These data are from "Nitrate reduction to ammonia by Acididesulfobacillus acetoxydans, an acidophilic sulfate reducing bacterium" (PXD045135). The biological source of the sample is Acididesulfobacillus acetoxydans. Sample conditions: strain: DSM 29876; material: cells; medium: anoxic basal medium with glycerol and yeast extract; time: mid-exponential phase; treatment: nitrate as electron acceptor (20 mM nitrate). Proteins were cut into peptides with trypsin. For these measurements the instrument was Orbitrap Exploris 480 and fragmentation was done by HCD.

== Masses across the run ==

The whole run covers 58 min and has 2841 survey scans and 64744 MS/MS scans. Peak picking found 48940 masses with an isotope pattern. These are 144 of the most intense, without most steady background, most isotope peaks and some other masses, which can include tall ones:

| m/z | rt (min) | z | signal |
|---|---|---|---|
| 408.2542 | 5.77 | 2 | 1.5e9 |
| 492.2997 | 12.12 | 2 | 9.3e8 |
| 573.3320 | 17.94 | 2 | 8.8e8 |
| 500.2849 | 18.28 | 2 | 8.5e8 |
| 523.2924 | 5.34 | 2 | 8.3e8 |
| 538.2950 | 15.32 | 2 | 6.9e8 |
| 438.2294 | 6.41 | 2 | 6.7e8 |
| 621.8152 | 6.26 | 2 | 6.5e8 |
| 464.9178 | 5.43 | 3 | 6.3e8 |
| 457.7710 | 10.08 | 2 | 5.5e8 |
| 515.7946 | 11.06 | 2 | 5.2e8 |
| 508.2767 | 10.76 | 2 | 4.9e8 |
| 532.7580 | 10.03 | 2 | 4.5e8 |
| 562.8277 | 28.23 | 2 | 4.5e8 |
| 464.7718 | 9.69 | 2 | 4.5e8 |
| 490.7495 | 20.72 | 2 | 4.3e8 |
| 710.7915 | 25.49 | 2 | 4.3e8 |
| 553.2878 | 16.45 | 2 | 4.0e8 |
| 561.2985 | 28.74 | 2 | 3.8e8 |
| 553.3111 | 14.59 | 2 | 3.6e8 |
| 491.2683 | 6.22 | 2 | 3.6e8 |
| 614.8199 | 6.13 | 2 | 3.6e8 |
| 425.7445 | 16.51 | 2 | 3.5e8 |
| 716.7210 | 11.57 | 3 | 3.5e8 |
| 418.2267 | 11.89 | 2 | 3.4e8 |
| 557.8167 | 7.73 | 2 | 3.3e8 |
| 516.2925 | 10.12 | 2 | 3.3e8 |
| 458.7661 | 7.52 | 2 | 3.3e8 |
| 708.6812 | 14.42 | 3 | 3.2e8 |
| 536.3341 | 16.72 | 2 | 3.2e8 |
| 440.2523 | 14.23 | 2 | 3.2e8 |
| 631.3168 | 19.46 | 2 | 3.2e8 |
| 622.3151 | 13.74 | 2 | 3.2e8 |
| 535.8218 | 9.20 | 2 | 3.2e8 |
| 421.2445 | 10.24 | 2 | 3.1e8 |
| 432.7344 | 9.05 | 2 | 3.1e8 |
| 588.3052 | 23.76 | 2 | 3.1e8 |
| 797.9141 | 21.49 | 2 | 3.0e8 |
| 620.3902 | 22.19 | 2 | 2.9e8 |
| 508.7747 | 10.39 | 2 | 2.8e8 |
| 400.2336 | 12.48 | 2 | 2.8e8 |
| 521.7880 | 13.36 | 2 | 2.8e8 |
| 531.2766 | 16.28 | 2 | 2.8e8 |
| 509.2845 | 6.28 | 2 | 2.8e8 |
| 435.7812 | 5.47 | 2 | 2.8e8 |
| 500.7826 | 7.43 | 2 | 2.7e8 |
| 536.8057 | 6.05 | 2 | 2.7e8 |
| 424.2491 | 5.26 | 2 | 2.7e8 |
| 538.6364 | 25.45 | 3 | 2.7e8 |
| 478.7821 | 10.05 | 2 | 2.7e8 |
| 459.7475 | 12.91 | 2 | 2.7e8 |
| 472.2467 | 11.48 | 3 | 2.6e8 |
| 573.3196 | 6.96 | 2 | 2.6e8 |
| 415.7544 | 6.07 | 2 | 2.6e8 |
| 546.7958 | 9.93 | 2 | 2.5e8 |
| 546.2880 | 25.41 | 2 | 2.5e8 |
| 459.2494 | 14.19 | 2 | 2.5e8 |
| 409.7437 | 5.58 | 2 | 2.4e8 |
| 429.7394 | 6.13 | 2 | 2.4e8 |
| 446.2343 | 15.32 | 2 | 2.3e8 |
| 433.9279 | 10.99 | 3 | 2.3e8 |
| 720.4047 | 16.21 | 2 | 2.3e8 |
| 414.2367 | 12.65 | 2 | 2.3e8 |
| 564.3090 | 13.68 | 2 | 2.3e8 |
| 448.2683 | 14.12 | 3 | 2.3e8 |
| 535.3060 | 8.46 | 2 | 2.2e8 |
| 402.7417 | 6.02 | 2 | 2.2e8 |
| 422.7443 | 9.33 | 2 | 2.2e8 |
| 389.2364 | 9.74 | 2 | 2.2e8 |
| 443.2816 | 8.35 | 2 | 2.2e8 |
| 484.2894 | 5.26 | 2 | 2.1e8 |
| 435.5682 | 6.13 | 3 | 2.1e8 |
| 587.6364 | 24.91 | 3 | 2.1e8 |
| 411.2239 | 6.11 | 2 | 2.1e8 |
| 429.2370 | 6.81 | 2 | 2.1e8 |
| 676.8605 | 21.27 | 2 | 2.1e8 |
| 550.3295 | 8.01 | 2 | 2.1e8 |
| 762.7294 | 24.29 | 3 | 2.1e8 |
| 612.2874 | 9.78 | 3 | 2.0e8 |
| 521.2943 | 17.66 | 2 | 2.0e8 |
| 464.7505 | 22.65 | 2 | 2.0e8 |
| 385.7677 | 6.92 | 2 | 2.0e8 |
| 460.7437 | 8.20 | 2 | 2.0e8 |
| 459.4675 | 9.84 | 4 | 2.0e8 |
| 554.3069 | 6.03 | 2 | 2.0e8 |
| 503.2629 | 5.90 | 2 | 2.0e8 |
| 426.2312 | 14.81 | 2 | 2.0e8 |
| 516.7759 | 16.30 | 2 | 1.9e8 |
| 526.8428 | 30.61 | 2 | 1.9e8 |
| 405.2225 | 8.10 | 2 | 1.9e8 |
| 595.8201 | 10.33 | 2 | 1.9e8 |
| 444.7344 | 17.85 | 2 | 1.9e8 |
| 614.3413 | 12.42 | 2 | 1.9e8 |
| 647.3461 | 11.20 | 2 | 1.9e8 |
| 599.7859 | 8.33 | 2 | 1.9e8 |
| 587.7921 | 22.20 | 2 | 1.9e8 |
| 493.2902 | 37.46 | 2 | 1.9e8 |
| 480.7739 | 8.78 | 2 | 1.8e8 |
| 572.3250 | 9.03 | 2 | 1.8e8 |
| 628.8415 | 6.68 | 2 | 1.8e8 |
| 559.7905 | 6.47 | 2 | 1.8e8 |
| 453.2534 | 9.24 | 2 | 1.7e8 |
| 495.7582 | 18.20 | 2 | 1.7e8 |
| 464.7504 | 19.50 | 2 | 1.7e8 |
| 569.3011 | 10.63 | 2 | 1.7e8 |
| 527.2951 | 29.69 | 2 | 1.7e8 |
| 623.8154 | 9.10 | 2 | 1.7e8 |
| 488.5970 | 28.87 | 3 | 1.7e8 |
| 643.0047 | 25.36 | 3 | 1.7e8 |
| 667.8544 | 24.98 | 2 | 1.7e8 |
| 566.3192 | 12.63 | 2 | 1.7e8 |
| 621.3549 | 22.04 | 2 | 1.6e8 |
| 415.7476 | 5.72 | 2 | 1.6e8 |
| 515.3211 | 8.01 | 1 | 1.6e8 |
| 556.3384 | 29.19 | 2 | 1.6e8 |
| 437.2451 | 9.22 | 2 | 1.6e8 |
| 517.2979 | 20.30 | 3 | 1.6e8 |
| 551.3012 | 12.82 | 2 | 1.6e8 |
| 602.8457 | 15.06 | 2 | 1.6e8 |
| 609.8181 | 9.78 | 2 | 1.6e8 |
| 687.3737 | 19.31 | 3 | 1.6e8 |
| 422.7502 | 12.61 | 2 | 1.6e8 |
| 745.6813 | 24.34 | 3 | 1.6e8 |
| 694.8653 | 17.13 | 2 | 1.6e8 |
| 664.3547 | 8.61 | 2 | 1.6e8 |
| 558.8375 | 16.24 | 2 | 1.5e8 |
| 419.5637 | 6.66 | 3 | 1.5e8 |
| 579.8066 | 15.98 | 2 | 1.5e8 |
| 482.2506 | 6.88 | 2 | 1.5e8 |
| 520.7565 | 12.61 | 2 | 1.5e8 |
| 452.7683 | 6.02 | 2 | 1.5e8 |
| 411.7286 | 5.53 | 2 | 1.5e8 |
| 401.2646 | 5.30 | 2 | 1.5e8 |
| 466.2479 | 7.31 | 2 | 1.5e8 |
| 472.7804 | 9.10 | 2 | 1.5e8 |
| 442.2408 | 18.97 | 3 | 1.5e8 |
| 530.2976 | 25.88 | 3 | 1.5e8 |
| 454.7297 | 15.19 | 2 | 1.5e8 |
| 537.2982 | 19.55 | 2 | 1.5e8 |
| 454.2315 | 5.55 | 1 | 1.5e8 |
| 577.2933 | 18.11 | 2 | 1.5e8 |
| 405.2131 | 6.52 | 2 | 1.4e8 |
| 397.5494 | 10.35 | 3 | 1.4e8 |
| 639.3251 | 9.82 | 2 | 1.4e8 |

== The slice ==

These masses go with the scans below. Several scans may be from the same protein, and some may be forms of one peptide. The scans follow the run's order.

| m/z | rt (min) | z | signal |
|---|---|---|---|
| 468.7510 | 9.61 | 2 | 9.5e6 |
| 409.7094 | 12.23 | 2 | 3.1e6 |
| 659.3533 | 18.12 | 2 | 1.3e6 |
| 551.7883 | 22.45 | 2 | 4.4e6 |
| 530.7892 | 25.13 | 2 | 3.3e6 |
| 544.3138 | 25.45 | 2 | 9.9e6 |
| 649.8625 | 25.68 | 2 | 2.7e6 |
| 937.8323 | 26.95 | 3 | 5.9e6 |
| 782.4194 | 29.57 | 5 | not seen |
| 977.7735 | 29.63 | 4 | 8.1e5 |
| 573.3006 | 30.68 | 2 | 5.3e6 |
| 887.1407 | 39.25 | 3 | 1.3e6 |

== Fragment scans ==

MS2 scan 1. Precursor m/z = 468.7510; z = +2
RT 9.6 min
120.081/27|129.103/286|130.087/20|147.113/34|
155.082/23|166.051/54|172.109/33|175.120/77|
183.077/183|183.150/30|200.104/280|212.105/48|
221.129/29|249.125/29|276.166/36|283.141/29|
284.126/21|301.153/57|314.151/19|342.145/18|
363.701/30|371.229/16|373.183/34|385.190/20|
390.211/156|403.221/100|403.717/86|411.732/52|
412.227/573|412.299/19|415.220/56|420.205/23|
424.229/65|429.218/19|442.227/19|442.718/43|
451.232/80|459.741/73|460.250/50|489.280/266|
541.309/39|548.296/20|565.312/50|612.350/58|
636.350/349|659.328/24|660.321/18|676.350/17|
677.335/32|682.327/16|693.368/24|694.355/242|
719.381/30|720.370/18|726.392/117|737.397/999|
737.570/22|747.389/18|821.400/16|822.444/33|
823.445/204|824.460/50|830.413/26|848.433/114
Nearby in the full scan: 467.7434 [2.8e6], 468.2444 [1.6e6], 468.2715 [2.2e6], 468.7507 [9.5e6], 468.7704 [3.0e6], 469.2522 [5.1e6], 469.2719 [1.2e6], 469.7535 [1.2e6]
Candidate: AQTFVNTR, probability 0.99
Matched peaks: 175.120 y1; 276.166 y2; 390.211 y3; 489.280 y4; 636.350 y5; 737.397 y6; 200.104 b2; 301.153 b3; 373.183 y3-NH3; 719.381 y6-H2O; 720.370 y6-NH3; 848.433 y7-NH3; 424.229 y7-H2O^2; 183.077 b2-NH3; 283.141 b3-H2O; 284.126 b3-NH3; 172.109 a2; 459.741 precursor-H2O^2; 221.129 internal TF-CO; 249.125 internal TF; 120.081 immonium F

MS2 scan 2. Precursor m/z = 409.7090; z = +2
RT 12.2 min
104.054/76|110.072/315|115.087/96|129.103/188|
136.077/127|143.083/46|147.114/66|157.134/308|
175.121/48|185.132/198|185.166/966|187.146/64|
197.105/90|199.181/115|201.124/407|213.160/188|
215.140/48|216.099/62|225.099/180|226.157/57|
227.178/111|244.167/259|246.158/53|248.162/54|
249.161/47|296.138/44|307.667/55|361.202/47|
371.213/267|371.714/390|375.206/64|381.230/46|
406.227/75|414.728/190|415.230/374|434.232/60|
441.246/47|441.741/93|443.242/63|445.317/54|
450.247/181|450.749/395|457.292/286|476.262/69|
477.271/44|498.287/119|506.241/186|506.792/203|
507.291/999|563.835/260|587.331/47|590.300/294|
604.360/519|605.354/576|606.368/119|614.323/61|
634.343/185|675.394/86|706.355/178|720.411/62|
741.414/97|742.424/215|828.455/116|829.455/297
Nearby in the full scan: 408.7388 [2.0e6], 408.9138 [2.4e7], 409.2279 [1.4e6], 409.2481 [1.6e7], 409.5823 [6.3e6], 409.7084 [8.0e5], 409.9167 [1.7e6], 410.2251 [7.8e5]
Candidate: DLSQMPK, probability 0.90
Matched peaks: 147.114 y1; 244.167 y2; 375.206 y3; 590.300 y5; 129.103 y1-H2O; 226.157 y2-H2O; 201.124 a2; 104.054 immonium M

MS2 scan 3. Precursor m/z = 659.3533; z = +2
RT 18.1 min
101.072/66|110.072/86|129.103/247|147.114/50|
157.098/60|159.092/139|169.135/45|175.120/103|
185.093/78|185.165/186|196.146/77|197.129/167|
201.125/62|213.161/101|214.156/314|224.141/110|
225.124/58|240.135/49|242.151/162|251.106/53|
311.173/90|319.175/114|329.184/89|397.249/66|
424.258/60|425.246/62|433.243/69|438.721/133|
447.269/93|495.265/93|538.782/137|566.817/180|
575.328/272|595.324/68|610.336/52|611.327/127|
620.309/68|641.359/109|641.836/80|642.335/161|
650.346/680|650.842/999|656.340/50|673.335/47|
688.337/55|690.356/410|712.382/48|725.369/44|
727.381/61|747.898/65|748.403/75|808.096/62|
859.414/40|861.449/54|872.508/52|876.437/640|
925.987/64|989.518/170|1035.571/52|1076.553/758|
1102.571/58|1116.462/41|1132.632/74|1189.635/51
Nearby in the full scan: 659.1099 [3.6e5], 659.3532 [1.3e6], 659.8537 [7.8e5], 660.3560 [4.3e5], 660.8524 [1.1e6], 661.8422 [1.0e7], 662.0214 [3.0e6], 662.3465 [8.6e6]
Candidate: QLSLWDQKGSR, probability 0.99
Matched peaks: 175.120 y1; 319.175 y3; 447.269 y4; 575.328 y5; 690.356 y6; 876.437 y7; 438.721 y7^2; 989.518 y8; 495.265 y8^2; 1076.553 y9; 538.782 y9^2; 1189.635 y10; 595.324 y10^2; 242.151 b2; 329.184 b3; 673.335 y6-NH3; 859.414 y7-NH3; 224.141 b2-H2O; 225.124 b2-NH3; 311.173 b3-H2O; 424.258 b4-H2O; 425.246 b4-NH3; 610.336 b5-H2O; 611.327 b5-NH3; 725.369 b6-H2O; 101.072 a1; 214.156 a2; 650.346 precursor-H2O^2; 650.842 precursor-NH3^2; 201.125 internal LS; 159.092 immonium W

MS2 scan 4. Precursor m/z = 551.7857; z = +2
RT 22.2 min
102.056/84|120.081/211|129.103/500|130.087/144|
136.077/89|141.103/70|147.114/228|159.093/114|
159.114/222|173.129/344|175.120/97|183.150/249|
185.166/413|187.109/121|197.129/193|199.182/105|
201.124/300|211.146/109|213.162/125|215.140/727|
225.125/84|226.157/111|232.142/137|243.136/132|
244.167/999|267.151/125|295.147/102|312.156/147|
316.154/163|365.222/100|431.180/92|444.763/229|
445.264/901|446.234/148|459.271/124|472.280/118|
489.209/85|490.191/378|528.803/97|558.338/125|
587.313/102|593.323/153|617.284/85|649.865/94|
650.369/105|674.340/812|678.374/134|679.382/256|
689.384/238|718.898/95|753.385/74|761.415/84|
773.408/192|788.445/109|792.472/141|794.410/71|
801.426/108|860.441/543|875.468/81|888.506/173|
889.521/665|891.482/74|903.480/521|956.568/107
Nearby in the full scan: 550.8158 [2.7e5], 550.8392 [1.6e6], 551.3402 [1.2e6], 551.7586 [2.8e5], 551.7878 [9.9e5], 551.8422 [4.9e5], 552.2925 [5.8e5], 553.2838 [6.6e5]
Candidate: ELSVSDLDPK, probability 0.99
Matched peaks: 147.114 y1; 244.167 y2; 472.280 y4; 587.313 y5; 674.340 y6; 773.408 y7; 860.441 y8; 243.136 b2; 129.103 y1-H2O; 130.087 y1-NH3; 226.157 y2-H2O; 225.125 b2-H2O; 312.156 b3-H2O; 102.056 a1; 215.140 a2; 316.154 internal SDL; 431.180 internal SDLD

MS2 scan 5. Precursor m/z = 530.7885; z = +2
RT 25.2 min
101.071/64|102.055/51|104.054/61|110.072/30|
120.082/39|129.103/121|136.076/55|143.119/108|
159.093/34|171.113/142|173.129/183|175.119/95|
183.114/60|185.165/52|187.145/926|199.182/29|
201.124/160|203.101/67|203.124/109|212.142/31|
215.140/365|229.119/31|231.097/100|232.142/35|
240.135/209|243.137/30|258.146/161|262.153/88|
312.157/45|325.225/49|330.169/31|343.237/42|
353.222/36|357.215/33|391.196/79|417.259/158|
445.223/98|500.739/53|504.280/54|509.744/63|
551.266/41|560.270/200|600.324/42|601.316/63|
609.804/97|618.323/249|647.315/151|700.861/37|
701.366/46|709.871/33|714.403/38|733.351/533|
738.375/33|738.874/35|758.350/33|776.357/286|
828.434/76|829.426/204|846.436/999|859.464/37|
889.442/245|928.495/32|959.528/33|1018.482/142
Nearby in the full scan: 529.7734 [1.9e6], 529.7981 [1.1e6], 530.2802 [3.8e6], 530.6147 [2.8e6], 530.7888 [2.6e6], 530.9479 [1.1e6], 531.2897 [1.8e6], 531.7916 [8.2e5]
Candidate: TLLDNLESR, probability 0.99
Matched peaks: 175.119 y1; 262.153 y2; 391.196 y3; 504.280 y4; 618.323 y5; 733.351 y6; 846.436 y7; 959.528 y8; 215.140 b2; 187.145 a2; 201.124 internal LD-CO; 229.119 internal LD; 243.137 internal LE; 312.157 internal LES-H2O; 330.169 internal LES; 102.055 immonium E
Further peaks fit a co-eluting peptide: LGSLVTELEDDGKGR (3+), giving 171.113 b2; 232.142 y2; 258.146 b3; 417.259 y4; 647.315 y6; 776.357 y7; 889.442 y8; 1018.482 y9

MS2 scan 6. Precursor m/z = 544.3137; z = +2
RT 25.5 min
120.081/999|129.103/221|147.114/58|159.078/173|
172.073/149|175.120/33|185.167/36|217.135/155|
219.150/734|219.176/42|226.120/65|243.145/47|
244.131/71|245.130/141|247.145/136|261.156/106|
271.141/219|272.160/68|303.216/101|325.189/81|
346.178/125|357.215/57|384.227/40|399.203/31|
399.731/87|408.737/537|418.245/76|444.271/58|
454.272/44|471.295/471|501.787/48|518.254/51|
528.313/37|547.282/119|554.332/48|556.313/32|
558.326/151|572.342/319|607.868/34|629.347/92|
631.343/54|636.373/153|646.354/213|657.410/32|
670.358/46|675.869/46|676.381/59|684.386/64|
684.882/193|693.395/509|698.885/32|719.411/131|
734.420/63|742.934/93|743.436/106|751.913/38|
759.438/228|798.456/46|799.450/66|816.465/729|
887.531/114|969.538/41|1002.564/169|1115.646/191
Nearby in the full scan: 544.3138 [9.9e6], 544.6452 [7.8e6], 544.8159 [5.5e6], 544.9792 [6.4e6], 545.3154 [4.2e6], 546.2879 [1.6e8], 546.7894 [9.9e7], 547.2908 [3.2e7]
Candidate: TGIPFTPLNK, probability 0.99
Matched peaks: 147.114 y1; 261.156 y2; 471.295 y4; 572.342 y5; 719.411 y6; 816.465 y7; 408.737 y7^2; 159.078 b2; 272.160 b3; 129.103 y1-H2O; 243.145 y2-H2O; 244.131 y2-NH3; 357.215 y3-NH3; 454.272 y4-NH3; 554.332 y5-H2O; 798.456 y7-H2O; 399.731 y7-H2O^2; 969.538 y9-NH3; 217.135 internal PF-CO; 245.130 internal PF; 325.189 internal PLN; 346.178 internal PFT; 556.313 internal PFTPL; 670.358 internal PFTPLN; 120.081 immonium F
Further peaks fit a co-eluting peptide: FVNGVLDKLVEDRK (3+), giving 247.145 b2; 303.216 y2; 418.245 y3; 547.282 y4; 646.354 y5; 759.438 y6; 887.531 y7; 1002.564 y8; 1115.646 y9

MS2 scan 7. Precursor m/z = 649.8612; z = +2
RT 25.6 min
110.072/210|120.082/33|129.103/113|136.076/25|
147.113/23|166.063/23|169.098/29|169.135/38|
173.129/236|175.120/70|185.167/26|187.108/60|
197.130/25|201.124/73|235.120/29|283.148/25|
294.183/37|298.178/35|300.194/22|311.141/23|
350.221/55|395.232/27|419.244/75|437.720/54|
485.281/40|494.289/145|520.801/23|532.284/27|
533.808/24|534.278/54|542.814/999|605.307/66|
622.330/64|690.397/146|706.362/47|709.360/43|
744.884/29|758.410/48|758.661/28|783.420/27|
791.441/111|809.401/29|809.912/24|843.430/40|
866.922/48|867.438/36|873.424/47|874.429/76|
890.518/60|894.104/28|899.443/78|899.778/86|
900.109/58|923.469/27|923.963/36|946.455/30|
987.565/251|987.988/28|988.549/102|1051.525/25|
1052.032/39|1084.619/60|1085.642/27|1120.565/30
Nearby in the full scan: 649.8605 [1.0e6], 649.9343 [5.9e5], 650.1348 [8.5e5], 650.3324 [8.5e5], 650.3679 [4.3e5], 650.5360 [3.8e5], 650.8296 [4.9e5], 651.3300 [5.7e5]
Candidate: DVPPVTPYAALR, probability 0.99
Matched peaks: 175.120 y1; 690.397 y6; 791.441 y7; 890.518 y8; 987.565 y9; 494.289 y9^2; 1084.619 y10; 542.814 y10^2; 485.281 y9-H2O^2; 533.808 y10-H2O^2; 187.108 a2; 169.135 internal VP-CO; 173.129 internal VT-CO; 197.130 internal VP; 201.124 internal VT; 294.183 internal VPP; 298.178 internal PVT; 395.232 internal PPVT; 136.076 immonium Y

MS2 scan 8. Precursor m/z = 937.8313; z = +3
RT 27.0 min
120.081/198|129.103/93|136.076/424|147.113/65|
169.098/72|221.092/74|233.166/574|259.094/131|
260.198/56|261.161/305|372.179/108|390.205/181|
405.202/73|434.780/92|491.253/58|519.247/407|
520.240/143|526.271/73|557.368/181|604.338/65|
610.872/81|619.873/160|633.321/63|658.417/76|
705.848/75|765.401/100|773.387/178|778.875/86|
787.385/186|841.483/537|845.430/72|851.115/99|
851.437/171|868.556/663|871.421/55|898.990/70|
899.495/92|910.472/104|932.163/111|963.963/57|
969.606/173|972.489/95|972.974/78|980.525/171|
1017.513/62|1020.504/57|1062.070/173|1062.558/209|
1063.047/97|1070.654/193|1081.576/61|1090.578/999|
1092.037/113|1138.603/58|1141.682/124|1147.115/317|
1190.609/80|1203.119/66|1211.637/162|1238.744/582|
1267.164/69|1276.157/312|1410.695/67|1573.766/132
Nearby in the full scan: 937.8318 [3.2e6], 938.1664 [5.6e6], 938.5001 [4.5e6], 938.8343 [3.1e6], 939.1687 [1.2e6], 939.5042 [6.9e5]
Candidate: YGYGLDKIKEENYPATTPITPTVLK, probability 0.90
Matched peaks: 147.113 y1; 260.198 y2; 557.368 y5; 658.417 y6; 868.556 y8; 434.780 y8^2; 969.606 y9; 1070.654 y10; 1141.682 y11; 1238.744 y12; 619.873 y12^2; 221.092 b2; 910.472 b8; 1410.695 b12; 705.848 b12^2; 1573.766 b13; 787.385 b13^2; 871.421 b15^2; 972.489 b17^2; 129.103 y1-H2O; 610.872 y12-H2O^2; 778.875 b13-NH3^2; 963.963 b17-NH3^2; 932.163 precursor-NH3^3; 136.076 immonium Y

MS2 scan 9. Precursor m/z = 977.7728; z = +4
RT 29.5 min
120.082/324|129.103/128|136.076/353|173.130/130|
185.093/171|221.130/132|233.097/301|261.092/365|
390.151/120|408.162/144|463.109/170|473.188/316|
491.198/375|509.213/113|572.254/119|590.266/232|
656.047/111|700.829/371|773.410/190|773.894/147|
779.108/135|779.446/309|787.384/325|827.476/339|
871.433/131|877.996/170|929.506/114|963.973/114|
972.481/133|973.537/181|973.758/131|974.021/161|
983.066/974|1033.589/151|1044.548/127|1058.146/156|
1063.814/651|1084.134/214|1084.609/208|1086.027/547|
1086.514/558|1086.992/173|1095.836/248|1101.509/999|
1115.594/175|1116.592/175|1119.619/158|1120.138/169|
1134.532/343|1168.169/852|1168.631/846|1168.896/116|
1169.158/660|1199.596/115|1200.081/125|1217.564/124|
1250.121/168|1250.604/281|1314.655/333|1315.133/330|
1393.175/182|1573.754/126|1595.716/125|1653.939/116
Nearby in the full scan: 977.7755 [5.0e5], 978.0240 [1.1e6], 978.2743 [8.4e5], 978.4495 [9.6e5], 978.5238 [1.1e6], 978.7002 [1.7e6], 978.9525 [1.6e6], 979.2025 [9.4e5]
Compared with scan 8, the neutral mass is about 1096.59 Da heavier. Shared peaks include scan 8's b13, b13^2, b15^2 and b17^2. Moved by the same mass, divided by the ion's charge: that scan's y5 to 1653.939 (y15 here), y8^2 to 983.066 (y18^2 here), y12^2 to 1168.169 (y22^2 here).
Candidate: YGYGLDKIKEENYPATTPITPTVLKADQATLNNIR, probability 0.90
Matched peaks: 929.506 y8; 1044.548 y9; 1115.594 y10; 1653.939 y15; 827.476 y15^2; 877.996 y16^2; 983.066 y18^2; 1033.589 y19^2; 1084.134 y20^2; 1119.619 y21^2; 1168.169 y22^2; 779.108 y22^3; 1573.754 b13; 787.384 b13^2; 871.433 b15^2; 972.481 b17^2; 963.973 b17-NH3^2; 136.076 immonium Y; 779.446 y22^3 13C; 1116.592 y10 13C

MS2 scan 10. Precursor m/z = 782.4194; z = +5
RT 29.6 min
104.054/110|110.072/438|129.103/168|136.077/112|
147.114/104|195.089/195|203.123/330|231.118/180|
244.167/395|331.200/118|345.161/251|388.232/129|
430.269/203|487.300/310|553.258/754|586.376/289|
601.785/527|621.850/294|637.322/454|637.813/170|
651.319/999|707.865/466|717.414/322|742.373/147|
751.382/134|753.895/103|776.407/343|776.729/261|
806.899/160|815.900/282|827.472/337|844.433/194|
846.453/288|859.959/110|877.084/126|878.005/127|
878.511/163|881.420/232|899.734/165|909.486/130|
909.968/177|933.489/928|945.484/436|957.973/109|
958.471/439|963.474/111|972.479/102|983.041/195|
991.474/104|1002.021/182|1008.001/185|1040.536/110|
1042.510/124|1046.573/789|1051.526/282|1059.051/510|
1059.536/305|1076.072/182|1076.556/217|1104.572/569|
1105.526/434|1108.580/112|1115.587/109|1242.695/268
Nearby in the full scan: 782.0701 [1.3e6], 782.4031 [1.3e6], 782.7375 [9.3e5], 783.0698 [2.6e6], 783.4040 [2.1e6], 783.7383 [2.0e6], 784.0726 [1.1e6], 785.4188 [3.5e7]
Same neutral mass as scan 9, in a different charge state and at about the same time. The peaks in common include that scan's b17^2, y10, y15^2 and y16^2.
Candidate: YGYGLDKIKEENYPATTPITPTVLKADQATLNNIR, probability 0.60
Matched peaks: 1115.587 y10; 827.472 y15^2; 878.005 y16^2; 972.479 b17^2; 963.474 b17-H2O^2; 136.077 immonium Y; 878.511 y16^2 13C
Further peaks fit a co-eluting peptide: MVNIAMHGHNPVLSEMVVAAAR (3+), giving 231.118 b2; 345.161 b3; 388.232 y4; 487.300 y5; 717.414 y7; 846.453 y8; 933.489 y9; 1046.573 y10; 1242.695 y12

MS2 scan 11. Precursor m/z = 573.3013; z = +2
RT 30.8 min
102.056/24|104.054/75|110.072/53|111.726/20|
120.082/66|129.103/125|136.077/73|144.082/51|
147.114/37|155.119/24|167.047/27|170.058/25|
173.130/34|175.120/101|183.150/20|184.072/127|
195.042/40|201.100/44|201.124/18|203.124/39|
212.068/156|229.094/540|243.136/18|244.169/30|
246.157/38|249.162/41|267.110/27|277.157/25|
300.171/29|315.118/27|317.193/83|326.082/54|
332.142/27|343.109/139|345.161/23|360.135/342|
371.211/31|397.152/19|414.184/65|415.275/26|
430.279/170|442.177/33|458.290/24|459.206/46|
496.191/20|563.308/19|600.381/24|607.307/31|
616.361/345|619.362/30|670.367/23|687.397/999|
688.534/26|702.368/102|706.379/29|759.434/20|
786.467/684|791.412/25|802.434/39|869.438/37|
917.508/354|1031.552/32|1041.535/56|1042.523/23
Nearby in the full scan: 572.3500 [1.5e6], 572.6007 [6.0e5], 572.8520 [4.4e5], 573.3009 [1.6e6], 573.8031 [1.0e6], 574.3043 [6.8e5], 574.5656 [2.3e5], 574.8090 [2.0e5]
Candidate: NNMVAWLAAR, probability 0.99
Matched peaks: 175.120 y1; 246.157 y2; 317.193 y3; 430.279 y4; 616.361 y5; 687.397 y6; 786.467 y7; 917.508 y8; 1031.552 y9; 229.094 b2; 360.135 b3; 459.206 b4; 300.171 y3-NH3; 670.367 y6-NH3; 212.068 b2-NH3; 343.109 b3-NH3; 442.177 b4-NH3; 201.100 a2; 332.142 a3; 345.161 internal NMV; 371.211 internal AWL; 104.054 immonium M

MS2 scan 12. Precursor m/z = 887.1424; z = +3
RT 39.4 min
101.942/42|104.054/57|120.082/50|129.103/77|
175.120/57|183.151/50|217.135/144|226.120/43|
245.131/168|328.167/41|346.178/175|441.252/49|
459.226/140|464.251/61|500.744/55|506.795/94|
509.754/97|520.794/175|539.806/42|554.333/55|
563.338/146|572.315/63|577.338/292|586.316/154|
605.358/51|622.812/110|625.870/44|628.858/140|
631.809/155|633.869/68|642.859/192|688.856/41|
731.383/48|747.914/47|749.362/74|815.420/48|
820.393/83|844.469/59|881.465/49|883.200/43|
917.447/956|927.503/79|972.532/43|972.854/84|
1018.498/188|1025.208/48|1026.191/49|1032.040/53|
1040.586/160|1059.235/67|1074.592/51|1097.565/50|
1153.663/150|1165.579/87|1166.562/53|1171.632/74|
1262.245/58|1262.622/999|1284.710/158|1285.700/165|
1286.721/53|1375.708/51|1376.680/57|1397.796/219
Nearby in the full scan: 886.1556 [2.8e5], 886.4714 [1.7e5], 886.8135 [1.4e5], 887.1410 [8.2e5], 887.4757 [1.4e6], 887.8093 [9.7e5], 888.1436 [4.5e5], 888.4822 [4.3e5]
Candidate: LPGASKPEFILMLPFTPASSANNTR, probability 0.99
Matched peaks: 175.120 y1; 749.362 y7; 820.393 y8; 917.447 y9; 459.226 y9^2; 1018.498 y10; 509.754 y10^2; 1165.579 y11; 1262.622 y12; 631.809 y12^2; 1375.708 y13; 554.333 b6; 927.503 b9; 464.251 b9^2; 1040.586 b10; 520.794 b10^2; 1153.663 b11; 577.338 b11^2; 1284.710 b12; 642.859 b12^2; 1397.796 b13; 500.744 y10-H2O^2; 622.812 y12-H2O^2; 183.151 a2; 881.465 precursor-NH3^3; 226.120 internal PGA; 245.131 internal LM; 328.167 internal PFT-H2O; 346.178 internal PFT; 441.252 internal PGASK; 731.383 internal PEFILM; 104.054 immonium M; 120.082 immonium F

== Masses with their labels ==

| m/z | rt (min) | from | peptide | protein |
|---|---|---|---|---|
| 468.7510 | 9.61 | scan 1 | AQTFVNTR | UPF0182 protein DEACI_2539 (A0A8S0W8K1) |
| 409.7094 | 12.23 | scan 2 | DLSQMPK | UPF0182 protein DEACI_2539 (A0A8S0W8K1) |
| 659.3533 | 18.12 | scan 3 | QLSLWDQKGSR | UPF0182 protein DEACI_2539 (A0A8S0W8K1) |
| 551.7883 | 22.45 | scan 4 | ELSVSDLDPK | UPF0182 protein DEACI_2539 (A0A8S0W8K1) |
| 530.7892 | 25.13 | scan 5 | TLLDNLESR | UPF0182 protein DEACI_2539 (A0A8S0W8K1) |
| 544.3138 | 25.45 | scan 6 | TGIPFTPLNK | UPF0182 protein DEACI_2539 (A0A8S0W8K1) |
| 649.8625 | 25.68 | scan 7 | DVPPVTPYAALR | UPF0182 protein DEACI_2539 (A0A8S0W8K1) |
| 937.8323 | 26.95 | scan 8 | YGYGLDKIKEENYPATTPITPTVLK | UPF0182 protein DEACI_2539 (A0A8S0W8K1) |
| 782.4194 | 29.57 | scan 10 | YGYGLDKIKEENYPATTPITPTVLKADQATLNNIR (uncertain) | UPF0182 protein DEACI_2539 (A0A8S0W8K1), if the peptide is right |
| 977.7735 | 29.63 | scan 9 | YGYGLDKIKEENYPATTPITPTVLKADQATLNNIR | UPF0182 protein DEACI_2539 (A0A8S0W8K1) |
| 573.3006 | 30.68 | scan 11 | NNMVAWLAAR | UPF0182 protein DEACI_2539 (A0A8S0W8K1) |
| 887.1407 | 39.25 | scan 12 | LPGASKPEFILMLPFTPASSANNTR | UPF0182 protein DEACI_2539 (A0A8S0W8K1) |

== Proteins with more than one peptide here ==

- Scans 1, 2, 3, 4, 5, 6, 7, 8, 9, 11 and 12: 11 peptides of UPF0182 protein DEACI_2539 (DEACI_2539, A0A8S0W8K1). These scans cover residues 330-364, 410-427, 456-467, 509-518, 641-647, 708-742, 781-791 and 895-903 of its 953 residues. Scan 10 may belong here too.